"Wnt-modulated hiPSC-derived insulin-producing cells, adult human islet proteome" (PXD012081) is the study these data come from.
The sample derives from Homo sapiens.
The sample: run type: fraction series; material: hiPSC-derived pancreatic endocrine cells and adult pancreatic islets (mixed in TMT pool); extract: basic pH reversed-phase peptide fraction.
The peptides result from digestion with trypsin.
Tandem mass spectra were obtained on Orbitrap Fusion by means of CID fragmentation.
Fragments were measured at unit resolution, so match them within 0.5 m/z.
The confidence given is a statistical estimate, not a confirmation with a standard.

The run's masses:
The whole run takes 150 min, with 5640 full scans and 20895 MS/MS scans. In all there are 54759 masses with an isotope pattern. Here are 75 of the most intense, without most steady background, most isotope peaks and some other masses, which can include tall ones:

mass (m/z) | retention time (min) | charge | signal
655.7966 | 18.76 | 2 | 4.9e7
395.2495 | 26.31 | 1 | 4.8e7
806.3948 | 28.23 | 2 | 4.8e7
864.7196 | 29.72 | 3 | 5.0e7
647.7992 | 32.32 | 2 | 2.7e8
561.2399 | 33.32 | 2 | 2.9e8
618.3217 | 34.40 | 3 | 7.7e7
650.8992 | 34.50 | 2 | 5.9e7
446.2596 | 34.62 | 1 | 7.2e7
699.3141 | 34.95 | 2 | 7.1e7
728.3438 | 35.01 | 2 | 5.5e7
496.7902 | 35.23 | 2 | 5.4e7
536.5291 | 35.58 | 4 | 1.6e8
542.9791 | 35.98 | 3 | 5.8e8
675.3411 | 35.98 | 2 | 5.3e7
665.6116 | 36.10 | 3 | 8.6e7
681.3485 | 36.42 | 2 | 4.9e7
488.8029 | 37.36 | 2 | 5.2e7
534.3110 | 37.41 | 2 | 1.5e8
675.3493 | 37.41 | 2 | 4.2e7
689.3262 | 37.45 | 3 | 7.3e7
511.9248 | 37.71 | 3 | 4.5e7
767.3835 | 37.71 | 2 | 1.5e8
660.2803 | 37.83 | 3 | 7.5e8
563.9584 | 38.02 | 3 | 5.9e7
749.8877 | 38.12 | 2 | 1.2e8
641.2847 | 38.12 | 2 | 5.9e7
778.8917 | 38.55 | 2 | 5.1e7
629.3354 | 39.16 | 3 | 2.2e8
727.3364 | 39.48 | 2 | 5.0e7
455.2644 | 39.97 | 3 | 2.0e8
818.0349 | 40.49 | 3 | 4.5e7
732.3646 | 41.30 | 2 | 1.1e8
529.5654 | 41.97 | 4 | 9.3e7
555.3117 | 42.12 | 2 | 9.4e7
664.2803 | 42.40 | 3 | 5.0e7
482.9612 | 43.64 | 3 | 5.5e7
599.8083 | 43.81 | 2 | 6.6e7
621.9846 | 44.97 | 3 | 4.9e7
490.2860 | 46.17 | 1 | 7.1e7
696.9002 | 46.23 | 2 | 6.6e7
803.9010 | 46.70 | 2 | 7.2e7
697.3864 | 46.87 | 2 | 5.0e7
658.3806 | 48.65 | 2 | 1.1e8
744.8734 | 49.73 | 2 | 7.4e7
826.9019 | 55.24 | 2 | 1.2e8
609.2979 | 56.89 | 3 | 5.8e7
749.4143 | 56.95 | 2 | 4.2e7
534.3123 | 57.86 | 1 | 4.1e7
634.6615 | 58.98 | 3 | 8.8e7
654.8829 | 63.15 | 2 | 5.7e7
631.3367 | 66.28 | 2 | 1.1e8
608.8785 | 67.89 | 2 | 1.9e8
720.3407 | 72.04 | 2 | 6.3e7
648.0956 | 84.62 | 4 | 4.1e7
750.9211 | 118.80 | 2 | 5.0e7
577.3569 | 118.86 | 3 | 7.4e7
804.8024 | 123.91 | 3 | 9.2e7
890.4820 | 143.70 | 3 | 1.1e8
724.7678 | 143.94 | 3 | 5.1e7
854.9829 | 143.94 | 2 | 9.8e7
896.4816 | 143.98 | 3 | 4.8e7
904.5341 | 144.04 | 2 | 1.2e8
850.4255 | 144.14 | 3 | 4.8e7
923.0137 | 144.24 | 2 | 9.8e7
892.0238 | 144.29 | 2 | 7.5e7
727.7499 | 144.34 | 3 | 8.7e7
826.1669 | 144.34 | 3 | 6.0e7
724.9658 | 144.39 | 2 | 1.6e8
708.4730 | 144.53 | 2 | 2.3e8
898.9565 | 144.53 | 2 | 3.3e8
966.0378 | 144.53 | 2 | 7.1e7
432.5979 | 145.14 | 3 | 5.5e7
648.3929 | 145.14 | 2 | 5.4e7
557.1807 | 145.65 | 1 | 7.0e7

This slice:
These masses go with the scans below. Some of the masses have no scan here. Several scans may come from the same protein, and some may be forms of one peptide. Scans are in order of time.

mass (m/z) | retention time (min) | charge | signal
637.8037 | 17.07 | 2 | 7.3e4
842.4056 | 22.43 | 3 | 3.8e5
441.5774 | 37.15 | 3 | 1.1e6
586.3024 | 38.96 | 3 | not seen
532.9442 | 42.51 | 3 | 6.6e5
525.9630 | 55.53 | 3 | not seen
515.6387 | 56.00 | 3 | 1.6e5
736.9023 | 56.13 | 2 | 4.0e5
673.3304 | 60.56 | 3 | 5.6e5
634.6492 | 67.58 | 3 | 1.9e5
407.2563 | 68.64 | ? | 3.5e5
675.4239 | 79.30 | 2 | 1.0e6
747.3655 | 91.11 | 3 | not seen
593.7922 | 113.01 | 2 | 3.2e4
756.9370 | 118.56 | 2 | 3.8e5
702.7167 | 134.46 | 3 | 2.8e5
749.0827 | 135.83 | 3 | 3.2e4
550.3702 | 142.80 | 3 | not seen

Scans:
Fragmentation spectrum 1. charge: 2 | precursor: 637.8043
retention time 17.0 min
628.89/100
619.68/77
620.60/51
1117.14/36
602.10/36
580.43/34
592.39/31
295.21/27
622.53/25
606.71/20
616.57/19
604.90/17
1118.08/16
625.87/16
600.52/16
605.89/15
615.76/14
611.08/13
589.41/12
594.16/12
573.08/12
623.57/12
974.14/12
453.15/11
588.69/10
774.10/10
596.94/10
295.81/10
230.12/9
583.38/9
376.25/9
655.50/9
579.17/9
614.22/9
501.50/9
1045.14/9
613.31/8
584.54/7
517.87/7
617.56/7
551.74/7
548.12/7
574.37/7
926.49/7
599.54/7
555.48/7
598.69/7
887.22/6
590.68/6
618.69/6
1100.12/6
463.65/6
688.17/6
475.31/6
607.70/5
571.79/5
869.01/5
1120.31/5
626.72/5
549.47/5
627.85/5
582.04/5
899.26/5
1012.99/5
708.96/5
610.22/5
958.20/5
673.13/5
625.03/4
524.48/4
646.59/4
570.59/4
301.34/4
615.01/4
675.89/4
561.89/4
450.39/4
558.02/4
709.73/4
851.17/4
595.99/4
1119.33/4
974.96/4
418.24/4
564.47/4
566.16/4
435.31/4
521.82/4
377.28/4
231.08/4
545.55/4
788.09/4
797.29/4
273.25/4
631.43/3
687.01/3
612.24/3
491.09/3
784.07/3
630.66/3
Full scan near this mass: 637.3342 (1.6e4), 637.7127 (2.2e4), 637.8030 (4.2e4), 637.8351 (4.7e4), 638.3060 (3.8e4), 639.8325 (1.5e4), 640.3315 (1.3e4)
Fragment ions: 566.16 y5 | 301.34 b1 +(tmt)-A | 475.31 b3 +SS | 622.53 b4 +F | 926.49 b7 +SC(cam)G | 273.25 a1 | 628.89 parent-H2O²⁺ | 623.57 b4+i
Potential peptides:
1) (tmt)-ASSFSC(cam)GSSR [90%]

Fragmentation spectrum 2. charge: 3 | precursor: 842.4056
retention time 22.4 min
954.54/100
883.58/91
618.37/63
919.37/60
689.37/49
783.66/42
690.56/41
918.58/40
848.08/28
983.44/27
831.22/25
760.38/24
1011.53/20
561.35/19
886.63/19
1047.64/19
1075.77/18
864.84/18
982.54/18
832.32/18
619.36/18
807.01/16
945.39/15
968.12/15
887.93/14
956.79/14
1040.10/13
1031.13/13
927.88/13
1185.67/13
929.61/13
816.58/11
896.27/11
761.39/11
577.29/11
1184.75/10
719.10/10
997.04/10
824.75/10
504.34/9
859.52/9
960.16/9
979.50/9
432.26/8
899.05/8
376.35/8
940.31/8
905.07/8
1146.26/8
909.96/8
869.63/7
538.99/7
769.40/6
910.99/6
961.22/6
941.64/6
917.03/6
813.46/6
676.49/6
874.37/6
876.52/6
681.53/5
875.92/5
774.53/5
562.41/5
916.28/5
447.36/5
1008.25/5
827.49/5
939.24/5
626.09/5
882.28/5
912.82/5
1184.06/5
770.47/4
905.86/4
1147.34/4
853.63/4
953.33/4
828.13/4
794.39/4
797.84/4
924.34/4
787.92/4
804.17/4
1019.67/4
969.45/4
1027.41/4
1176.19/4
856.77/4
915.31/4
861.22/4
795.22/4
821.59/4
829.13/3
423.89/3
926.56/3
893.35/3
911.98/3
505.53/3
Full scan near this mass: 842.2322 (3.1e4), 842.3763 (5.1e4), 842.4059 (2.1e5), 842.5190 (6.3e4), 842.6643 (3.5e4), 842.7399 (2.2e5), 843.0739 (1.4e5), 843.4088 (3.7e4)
Fragment ions: 376.35 y1 +K(tmt) | 447.36 y2 +A | 504.34 y3 +G | 561.35 y4 +G | 618.37 y5 +G | 689.37 y6 +A | 760.38 y7 +A | 905.07 y17²⁺ | 969.45 y18²⁺ +E | 1047.64 y19²⁺ +R | 432.26 b2 +(tmt)-SD | 719.10 b11²⁺ | 783.66 b12²⁺ +E | 848.08 b13²⁺ +E | 883.58 b14²⁺ +A | 919.37 b15²⁺ +A | 954.54 b16²⁺ +A | 1011.53 b18²⁺ +GG | 1040.10 b19²⁺ +G | 1075.77 b20²⁺ +A | 813.46 y8-H2O | 945.39 b16-H2O²⁺ | 1031.13 b19-H2O²⁺ | 505.53 y3+i | 562.41 y4+i | 619.36 y5+i | 761.39 y7+i
Potential peptides:
1) (tmt)-SDREETESSEGEEAAAGGGAK(tmt) [99%]

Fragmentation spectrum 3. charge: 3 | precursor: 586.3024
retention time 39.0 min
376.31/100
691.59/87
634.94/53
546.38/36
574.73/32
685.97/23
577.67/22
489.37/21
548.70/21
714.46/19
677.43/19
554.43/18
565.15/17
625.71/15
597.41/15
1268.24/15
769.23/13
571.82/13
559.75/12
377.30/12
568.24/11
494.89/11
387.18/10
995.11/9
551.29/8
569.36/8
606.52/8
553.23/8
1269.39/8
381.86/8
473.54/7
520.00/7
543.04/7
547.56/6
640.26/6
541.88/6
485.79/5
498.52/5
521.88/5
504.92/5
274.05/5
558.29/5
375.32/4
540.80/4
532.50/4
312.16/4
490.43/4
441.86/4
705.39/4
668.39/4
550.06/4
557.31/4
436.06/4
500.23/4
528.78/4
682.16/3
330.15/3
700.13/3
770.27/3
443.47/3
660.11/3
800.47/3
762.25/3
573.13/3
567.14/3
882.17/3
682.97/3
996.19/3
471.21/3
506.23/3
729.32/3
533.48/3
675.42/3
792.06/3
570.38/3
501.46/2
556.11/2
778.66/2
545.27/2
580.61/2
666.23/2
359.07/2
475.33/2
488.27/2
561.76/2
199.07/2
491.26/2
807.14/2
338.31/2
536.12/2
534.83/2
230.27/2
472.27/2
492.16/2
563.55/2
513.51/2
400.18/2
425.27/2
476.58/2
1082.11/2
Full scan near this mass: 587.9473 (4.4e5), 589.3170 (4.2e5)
Fragment ions: 376.31 y1 +K(tmt) | 489.37 y2 +I | 546.38 y3 +G | 675.42 y4 +E | 494.89 y7²⁺ +PES | 559.75 y8²⁺ +E | 685.97 y10²⁺ +PR | 714.46 y11²⁺ +G | 548.70 y13³⁺ +SE | 330.15 b3 +(ac)-ASE | 387.18 b4 +G | 640.26 b6 +PR | 769.23 b7 +E | 541.88 b10²⁺ +PES | 606.52 b11²⁺ +E | 634.94 b12²⁺ +G | 691.59 b13²⁺ +I | 312.16 b3-H2O | 597.41 b11-H2O²⁺ | 625.71 b12-H2O²⁺ | 377.30 y1+i | 490.43 y2+i | 547.56 y3+i | 770.27 b7+i
Potential peptides:
1) (ac)-ASEGPREPESEGIK(tmt) [99%]

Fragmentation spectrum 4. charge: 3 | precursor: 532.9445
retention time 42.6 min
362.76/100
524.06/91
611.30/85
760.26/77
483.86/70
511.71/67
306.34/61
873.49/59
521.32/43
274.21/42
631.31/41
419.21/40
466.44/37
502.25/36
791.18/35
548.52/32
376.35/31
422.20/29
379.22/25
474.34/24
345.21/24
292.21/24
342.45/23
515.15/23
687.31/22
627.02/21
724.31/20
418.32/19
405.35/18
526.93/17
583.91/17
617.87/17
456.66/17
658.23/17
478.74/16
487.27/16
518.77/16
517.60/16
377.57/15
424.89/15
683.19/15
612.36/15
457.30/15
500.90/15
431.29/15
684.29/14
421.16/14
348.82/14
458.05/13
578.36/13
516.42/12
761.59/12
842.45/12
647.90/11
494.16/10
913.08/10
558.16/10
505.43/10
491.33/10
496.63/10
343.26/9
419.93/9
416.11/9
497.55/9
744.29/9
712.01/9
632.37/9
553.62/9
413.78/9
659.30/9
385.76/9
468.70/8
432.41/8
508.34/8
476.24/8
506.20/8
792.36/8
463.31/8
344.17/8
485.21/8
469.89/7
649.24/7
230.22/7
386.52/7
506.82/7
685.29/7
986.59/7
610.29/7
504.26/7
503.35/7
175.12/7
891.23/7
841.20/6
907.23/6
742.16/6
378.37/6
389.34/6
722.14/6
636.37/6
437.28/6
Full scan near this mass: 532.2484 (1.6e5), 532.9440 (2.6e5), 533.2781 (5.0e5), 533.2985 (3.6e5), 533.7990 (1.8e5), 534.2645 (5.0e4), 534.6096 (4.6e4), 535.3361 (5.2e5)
Fragment ions: 175.12 y1 +R | 431.29 y3 +QQ | 502.25 y4 +A | 631.31 y5 +E | 760.26 y6 +E | 873.49 y7 +L | 437.28 y7²⁺ | 986.59 y8 +L | 627.02 y10²⁺ +EH | 345.21 b1 +(tmt)-D | 611.30 b3 +EH | 306.34 b3²⁺ | 724.31 b4 +L | 362.76 b4²⁺ | 419.21 b5²⁺ +L | 483.86 b6²⁺ +E | 548.52 b7²⁺ +E | 583.91 b8²⁺ +A | 647.90 b9²⁺ +Q | 712.01 b10²⁺ +Q | 503.35 y4+i | 612.36 b3+i | 632.37 y5+i
Potential peptides:
1) (tmt)-DEHLLEEAQQR [99%]

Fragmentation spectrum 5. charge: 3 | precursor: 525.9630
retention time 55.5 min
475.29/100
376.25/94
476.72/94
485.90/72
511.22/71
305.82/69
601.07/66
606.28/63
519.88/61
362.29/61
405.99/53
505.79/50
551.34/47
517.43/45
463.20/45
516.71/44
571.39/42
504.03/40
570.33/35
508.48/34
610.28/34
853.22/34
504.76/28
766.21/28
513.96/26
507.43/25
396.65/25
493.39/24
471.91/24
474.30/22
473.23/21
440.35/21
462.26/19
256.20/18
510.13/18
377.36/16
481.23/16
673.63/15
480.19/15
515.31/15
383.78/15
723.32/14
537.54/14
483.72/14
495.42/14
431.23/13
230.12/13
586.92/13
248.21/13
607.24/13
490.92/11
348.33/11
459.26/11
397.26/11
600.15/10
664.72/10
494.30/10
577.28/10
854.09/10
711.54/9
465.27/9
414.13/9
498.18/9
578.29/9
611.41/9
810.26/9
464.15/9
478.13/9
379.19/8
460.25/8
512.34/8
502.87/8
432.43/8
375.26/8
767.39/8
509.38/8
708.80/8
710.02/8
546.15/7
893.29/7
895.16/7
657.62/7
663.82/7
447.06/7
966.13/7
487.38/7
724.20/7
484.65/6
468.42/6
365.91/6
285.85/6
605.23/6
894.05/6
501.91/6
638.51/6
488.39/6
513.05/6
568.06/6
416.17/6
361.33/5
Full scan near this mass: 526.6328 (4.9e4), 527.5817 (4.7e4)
Fragment ions: 376.25 y1 +K(tmt) | 475.29 y2 +V | 606.28 y3 +M | 383.78 y4²⁺ +C(cam) | 483.72 y6²⁺ +LS | 511.22 b3 +(tmt)-GSH | 256.20 b3²⁺ | 610.28 b4 +V | 305.82 b4²⁺ | 723.32 b5 +L | 362.29 b5²⁺ | 405.99 b6²⁺ +S | 485.90 b7²⁺ +C(cam) | 551.34 b8²⁺ +M | 601.07 b9²⁺ +V | 519.88 parent-H2O³⁺ | 377.36 y1+i | 512.34 b3+i | 607.24 y3+i | 611.41 b4+i | 724.20 b5+i
Potential peptides:
1) (tmt)-GSHVLSC(cam)MVK(tmt) [99%]

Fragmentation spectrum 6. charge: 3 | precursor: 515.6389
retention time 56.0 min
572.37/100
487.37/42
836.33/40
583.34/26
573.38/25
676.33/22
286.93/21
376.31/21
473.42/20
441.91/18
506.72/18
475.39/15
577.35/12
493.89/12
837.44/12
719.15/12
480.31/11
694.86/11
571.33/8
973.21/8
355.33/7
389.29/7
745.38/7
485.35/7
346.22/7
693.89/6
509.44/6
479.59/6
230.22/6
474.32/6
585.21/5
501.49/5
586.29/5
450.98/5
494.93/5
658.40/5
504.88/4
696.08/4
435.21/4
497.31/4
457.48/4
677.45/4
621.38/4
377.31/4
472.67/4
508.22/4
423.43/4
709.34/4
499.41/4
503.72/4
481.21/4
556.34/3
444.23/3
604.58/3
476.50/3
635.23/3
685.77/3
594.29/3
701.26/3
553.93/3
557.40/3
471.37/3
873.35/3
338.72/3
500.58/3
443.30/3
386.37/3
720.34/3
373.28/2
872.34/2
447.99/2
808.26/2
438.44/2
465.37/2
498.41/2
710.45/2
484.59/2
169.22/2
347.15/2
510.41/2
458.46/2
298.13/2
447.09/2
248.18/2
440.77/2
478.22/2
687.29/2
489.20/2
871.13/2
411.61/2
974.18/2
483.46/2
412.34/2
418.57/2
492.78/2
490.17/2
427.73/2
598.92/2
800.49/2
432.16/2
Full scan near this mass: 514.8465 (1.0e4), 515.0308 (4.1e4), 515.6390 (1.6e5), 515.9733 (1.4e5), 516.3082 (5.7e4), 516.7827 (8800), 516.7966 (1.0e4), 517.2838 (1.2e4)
Fragment ions: 376.31 y1 +K(tmt) | 475.39 y2 +V | 572.37 y3 +P | 286.93 y3²⁺ | 577.35 b3 +(tmt)-YIA | 676.33 b4 +V | 836.33 b5 +C(cam) | 487.37 b6²⁺ +H | 377.31 y1+i | 476.50 y2+i | 573.38 y3+i | 677.45 b4+i | 837.44 b5+i
Potential peptides:
1) (tmt)-YIAVC(cam)HPVK(tmt) [99%]

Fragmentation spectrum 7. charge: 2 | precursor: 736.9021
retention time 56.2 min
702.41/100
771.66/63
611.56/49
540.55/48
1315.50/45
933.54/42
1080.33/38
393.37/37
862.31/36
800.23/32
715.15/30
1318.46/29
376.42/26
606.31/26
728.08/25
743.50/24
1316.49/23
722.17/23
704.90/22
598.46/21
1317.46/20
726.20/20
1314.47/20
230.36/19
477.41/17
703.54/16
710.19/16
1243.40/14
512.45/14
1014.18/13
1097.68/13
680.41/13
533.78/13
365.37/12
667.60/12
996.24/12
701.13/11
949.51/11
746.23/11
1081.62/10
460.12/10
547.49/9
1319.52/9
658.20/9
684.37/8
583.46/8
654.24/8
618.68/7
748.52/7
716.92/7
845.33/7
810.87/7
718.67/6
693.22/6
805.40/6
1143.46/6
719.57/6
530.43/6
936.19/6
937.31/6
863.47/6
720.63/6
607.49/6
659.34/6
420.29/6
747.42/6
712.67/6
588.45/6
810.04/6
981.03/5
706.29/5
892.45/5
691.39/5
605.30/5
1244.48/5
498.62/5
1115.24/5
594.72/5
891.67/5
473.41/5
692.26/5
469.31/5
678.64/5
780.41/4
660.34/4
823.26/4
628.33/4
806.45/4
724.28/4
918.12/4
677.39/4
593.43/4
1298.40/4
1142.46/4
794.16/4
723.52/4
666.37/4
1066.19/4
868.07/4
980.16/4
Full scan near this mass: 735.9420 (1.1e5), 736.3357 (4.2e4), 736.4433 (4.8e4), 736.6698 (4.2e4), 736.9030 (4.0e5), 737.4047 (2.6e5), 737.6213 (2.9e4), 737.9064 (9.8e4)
Fragment ions: 376.42 y1 +K(tmt) | 477.41 y2 +T | 702.41 y4 +PQ | 862.31 y5 +C(cam) | 933.54 y6 +A | 1080.33 y7 +F | 393.37 b1 +(tmt)-Y | 540.55 b2 +F | 611.56 b3 +A | 771.66 b4 +C(cam) | 1097.68 b7 +PQT | 588.45 y3-NH3 | 593.43 b3-H2O | 365.37 a1 | 512.45 a2 | 583.46 a3 | 743.50 a4 | 728.08 parent-H2O²⁺ | 703.54 y4+i | 863.47 y5+i
Potential peptides:
1) (tmt)-YFAC(cam)PQTK(tmt) [99%]

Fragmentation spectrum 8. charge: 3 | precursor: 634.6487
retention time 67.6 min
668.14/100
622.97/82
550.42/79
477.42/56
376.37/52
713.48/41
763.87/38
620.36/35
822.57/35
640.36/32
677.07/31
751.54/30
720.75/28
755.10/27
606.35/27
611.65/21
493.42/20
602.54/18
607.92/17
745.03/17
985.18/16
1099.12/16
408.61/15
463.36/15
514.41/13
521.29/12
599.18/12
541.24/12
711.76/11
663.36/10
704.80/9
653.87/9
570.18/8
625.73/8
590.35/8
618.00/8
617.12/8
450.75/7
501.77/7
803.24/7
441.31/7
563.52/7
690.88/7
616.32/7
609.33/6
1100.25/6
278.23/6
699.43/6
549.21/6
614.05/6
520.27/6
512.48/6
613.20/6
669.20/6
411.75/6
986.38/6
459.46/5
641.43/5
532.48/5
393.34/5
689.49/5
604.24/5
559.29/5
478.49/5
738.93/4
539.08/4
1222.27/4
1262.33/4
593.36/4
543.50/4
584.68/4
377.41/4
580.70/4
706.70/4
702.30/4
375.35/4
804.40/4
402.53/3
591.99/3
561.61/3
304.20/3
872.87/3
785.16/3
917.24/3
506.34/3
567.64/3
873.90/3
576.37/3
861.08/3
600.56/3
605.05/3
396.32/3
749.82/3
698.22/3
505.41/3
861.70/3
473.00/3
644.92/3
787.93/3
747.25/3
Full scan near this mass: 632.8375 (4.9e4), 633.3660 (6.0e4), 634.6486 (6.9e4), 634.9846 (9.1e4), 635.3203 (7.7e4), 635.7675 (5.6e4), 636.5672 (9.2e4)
Fragment ions: 376.37 y1 +K(tmt) | 477.42 y2 +T | 640.36 y3 +Y | 576.37 y7²⁺ | 751.54 b4 | 822.57 b5 +A | 493.42 b6²⁺ +Y | 550.42 b7²⁺ +N | 713.48 b9²⁺ +YY | 763.87 b10²⁺ +T | 622.97 b8-H2O²⁺ | 755.10 b10-H2O²⁺ | 541.24 y6²⁺ or b7-H2O²⁺ | 377.41 y1+i | 478.49 y2+i | 641.43 y3+i
Potential peptides:
1) (tmt)-DYNEAYNYYTK(tmt) [99%]

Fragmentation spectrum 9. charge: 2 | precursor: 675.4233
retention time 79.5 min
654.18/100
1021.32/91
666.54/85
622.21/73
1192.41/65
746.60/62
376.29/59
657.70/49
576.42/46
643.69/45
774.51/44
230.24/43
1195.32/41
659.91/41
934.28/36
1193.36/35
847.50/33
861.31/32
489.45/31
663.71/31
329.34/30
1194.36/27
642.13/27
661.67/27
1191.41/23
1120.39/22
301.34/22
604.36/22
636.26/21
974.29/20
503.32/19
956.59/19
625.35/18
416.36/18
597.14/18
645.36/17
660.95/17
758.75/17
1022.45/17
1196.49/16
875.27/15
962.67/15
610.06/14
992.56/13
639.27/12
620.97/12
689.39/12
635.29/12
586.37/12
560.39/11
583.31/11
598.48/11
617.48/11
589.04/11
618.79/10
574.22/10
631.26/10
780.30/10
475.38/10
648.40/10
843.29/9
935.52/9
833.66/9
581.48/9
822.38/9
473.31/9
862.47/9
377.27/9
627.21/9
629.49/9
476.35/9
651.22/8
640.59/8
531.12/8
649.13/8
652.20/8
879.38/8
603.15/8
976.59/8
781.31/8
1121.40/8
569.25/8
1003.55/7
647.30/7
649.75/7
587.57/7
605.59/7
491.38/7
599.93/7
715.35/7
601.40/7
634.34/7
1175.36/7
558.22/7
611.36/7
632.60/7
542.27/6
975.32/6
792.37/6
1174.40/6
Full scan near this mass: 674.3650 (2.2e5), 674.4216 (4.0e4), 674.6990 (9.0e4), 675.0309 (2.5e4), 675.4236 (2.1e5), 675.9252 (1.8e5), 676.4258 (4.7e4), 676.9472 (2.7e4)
Fragment ions: 376.29 y1 +K(tmt) | 489.45 y2 +L | 576.42 y3 +S | 689.39 y4 +L | 746.60 y5 +G | 847.50 y6 +T | 934.28 y7 +S | 1021.32 y8 +S | 329.34 b1 +(tmt)-V | 416.36 b2 +S | 503.32 b3 +S | 604.36 b4 +T | 774.51 b6 +GL | 861.31 b7 +S | 1003.55 y8-H2O | 586.37 b4-H2O | 956.59 b8-H2O | 301.34 a1 | 475.38 a3 | 666.54 parent-H2O²⁺ | 377.27 y1+i | 862.47 b7+i | 1022.45 y8+i
Potential peptides:
1) (tmt)-VSSTGLSLK(tmt) [99%]

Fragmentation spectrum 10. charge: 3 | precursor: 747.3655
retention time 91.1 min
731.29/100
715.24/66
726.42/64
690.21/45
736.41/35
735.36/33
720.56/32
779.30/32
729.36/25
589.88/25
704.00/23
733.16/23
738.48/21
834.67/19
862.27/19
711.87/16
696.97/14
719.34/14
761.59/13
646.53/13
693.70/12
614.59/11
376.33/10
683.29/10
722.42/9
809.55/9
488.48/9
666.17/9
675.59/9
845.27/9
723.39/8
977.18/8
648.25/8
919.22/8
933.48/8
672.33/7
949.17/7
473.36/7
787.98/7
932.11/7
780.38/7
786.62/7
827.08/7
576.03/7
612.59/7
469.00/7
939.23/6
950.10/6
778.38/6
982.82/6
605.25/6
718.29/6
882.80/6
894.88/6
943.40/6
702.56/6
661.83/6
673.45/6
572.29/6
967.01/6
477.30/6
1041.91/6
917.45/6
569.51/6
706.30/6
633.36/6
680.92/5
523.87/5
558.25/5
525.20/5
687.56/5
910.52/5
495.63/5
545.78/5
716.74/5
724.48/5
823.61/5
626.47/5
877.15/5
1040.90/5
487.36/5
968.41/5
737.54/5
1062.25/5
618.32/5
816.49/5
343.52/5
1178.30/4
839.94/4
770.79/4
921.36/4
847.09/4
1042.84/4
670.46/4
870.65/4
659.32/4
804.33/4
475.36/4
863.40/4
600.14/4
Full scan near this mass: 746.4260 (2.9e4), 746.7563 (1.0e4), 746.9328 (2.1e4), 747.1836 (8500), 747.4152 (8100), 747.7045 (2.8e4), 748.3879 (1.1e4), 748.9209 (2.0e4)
Fragment ions: 605.25 y5 | 733.16 y6 +Q | 862.27 y7 +E | 488.48 y8²⁺ +I | 683.29 y12²⁺ | 731.29 y13²⁺ +P | 666.17 b3 +(tmt)-EFC(cam) | 779.30 b4 +I | 977.18 b6 +PT | 690.21 b10²⁺ | 715.24 y6-H2O | 845.27 y7-NH3 | 722.42 y13-H2O²⁺ | 809.55 b12-H2O²⁺ | 780.38 b4+i | 863.40 y7+i
Potential peptides:
1) (tmt)-EFC(cam)IPTSSNIEQQNSTR [99%]

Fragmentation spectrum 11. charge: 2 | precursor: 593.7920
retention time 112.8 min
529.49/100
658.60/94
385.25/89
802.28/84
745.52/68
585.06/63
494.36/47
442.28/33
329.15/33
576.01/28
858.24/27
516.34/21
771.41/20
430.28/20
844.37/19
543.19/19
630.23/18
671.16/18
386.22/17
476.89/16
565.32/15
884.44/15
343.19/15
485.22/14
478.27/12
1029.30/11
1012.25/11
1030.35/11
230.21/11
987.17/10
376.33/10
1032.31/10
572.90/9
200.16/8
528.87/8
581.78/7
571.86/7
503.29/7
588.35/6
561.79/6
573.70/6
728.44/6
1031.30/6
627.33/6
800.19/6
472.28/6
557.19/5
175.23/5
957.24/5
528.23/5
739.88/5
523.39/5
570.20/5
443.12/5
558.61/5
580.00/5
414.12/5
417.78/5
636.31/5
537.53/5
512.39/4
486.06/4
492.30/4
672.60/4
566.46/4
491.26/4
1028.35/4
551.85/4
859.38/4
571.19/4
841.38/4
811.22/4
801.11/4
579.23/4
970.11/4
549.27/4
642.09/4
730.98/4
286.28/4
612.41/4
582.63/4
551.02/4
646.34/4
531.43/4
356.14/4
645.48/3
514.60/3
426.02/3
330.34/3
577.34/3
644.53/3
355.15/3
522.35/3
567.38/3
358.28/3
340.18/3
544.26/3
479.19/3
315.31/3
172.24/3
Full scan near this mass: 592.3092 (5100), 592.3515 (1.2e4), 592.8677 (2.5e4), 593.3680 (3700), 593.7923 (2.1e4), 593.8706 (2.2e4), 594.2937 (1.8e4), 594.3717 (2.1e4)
Fragment ions: no ion series assigned
Potential peptides: no peptide assigned

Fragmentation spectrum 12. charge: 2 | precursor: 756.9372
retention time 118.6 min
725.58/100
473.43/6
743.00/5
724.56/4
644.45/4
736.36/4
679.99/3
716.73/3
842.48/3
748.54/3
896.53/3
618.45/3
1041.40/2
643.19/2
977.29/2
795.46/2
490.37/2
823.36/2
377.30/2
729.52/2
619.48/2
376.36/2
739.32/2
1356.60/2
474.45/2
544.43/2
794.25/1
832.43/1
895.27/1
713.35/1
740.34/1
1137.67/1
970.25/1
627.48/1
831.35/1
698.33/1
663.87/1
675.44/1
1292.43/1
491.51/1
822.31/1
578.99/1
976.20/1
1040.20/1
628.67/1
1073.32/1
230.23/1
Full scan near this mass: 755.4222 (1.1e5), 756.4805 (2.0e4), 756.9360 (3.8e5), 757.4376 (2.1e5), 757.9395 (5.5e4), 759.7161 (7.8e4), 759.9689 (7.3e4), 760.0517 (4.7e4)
Fragment ions: 376.36 y1 +K(tmt) | 473.43 y2 +P | 544.43 y3 +A | 490.37 b2 +(tmt)-FL | 618.45 b3 +Q | 675.44 b4 +G | 1137.67 b8 | 474.45 y2+i
Potential peptides:
1) (tmt)-FLQGFM(ox)APK(tmt) [90%]

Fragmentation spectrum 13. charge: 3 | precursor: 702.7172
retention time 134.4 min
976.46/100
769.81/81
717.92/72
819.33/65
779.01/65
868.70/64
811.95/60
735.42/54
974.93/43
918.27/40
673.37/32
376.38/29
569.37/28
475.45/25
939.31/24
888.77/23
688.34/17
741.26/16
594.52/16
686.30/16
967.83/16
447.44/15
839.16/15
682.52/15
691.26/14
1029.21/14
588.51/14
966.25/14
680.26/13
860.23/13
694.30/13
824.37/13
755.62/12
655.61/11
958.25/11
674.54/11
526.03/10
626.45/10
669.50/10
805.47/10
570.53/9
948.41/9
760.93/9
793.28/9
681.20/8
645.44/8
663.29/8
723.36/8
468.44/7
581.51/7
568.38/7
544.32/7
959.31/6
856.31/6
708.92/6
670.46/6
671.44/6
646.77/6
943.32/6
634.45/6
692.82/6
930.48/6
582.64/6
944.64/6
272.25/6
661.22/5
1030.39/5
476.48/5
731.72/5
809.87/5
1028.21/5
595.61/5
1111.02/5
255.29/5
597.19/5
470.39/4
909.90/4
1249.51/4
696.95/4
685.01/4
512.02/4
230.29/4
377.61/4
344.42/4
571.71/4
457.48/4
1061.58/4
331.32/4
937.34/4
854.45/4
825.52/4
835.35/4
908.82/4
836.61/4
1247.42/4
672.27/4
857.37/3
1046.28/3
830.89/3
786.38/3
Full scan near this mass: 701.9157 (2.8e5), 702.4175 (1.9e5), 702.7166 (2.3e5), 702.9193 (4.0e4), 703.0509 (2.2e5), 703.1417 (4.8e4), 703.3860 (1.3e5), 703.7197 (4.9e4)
Fragment ions: no ion series assigned
Potential peptides: no confident match

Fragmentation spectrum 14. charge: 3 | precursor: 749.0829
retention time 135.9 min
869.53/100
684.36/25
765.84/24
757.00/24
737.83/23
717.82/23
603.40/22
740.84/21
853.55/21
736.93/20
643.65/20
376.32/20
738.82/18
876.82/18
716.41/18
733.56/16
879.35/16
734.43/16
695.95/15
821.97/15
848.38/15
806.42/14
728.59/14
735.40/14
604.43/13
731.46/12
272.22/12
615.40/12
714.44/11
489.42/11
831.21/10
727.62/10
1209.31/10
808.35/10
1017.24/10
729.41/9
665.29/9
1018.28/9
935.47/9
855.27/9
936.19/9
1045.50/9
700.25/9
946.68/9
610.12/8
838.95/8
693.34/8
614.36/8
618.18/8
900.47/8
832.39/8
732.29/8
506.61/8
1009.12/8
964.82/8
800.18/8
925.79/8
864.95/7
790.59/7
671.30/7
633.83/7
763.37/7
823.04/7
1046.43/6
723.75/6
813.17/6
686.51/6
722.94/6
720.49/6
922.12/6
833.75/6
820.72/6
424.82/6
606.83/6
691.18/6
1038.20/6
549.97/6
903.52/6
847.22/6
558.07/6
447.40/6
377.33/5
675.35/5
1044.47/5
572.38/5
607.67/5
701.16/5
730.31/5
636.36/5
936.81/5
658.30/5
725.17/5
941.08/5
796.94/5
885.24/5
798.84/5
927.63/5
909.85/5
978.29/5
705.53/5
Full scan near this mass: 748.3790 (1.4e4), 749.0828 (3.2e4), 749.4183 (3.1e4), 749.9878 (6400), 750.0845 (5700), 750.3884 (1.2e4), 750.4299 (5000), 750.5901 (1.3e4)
Fragment ions: 376.32 y1 +K(tmt) | 489.42 y2 +L | 603.40 y3 +N | 716.41 y4 +L | 853.55 y5 +H | 675.35 b4 | 610.12 b9²⁺ | 765.84 b12²⁺ +SSH | 821.97 b13²⁺ +L | 879.35 b14²⁺ +N | 935.47 b15²⁺ +L | 377.33 y1+i
Potential peptides:
1) (tmt)-ALNFNLDNSSSHLNLK(tmt) [99%]

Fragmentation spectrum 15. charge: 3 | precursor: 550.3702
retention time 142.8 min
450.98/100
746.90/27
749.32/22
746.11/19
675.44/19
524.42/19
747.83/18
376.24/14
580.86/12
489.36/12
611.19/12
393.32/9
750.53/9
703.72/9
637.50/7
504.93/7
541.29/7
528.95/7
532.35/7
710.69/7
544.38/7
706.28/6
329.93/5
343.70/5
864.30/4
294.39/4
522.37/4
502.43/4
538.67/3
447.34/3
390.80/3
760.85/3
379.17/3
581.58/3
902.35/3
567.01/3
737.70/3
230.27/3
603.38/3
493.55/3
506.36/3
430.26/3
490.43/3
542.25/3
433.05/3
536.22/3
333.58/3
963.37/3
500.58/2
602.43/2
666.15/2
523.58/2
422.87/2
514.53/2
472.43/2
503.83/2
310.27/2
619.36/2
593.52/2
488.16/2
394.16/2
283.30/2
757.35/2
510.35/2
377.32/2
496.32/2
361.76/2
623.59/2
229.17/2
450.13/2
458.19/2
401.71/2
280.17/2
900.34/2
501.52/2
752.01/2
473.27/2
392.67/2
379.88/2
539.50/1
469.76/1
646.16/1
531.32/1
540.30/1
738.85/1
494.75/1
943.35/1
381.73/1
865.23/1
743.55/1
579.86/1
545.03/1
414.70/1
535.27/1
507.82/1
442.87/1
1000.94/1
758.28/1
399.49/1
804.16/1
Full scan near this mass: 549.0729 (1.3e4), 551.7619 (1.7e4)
Fragment ions: 376.24 y1 +K(tmt) | 489.36 y2 +L | 602.43 y3 +L | 749.32 y4 +F | 864.30 y5 +D | 963.37 y6 +V | 393.32 b3²⁺ +(tmt)-K(tmt)VV | 450.98 b4²⁺ +D | 524.42 b5²⁺ +F | 580.86 b6²⁺ +L | 637.50 b7²⁺ +L | 377.32 y1+i | 490.43 y2+i | 865.23 y5+i
Potential peptides:
1) (tmt)-K(tmt)VVDFLLK(tmt) [99%]

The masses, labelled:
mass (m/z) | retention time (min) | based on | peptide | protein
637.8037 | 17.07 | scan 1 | (tmt)-ASSFSC(cam)GSSR | -
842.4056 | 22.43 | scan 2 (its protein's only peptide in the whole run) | (tmt)-SDREETESSEGEEAAAGGGAK(tmt) | CERS2 (rests on one peptide)
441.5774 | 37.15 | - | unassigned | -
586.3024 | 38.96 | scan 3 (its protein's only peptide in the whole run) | (ac)-ASEGPREPESEGIK(tmt) | SECISBP2 (rests on one peptide)
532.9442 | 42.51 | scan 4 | (tmt)-DEHLLEEAQQR | SHROOM2
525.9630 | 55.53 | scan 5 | (tmt)-GSHVLSC(cam)MVK(tmt) | BAZ1B
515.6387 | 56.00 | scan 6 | (tmt)-YIAVC(cam)HPVK(tmt) | OPRM1 (or a close relative)
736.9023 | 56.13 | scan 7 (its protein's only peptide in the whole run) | (tmt)-YFAC(cam)PQTK(tmt) | TUT4 (rests on one peptide)
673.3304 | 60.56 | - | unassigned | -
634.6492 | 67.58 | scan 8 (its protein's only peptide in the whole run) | (tmt)-DYNEAYNYYTK(tmt) | DNAJC7 (rests on one peptide)
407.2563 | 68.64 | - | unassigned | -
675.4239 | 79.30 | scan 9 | (tmt)-VSSTGLSLK(tmt) | INA
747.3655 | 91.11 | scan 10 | (tmt)-EFC(cam)IPTSSNIEQQNSTR | OPRM1
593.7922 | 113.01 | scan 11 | unassigned | -
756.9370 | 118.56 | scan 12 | (tmt)-FLQGFM(ox)APK(tmt) | BAZ1B
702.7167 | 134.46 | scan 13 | unassigned | -
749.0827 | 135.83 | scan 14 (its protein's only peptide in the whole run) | (tmt)-ALNFNLDNSSSHLNLK(tmt) | FSD1L (rests on one peptide)
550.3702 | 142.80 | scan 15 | (tmt)-K(tmt)VVDFLLK(tmt) | LPCAT1

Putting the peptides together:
- Scans 5 and 12: 2 peptides of Tyrosine-protein kinase BAZ1B (BAZ1B, Q9UIG0). These scans cover residues 1108-1116 and 1422-1431 of its 1483 residues.
- Scans 6 and 10: 2 peptides of Mu-type opioid receptor (OPRM1, P35372). These scans cover residues 168-176 and 351-367 of its 400 residues. 1 of the peptides could also come from a close relative.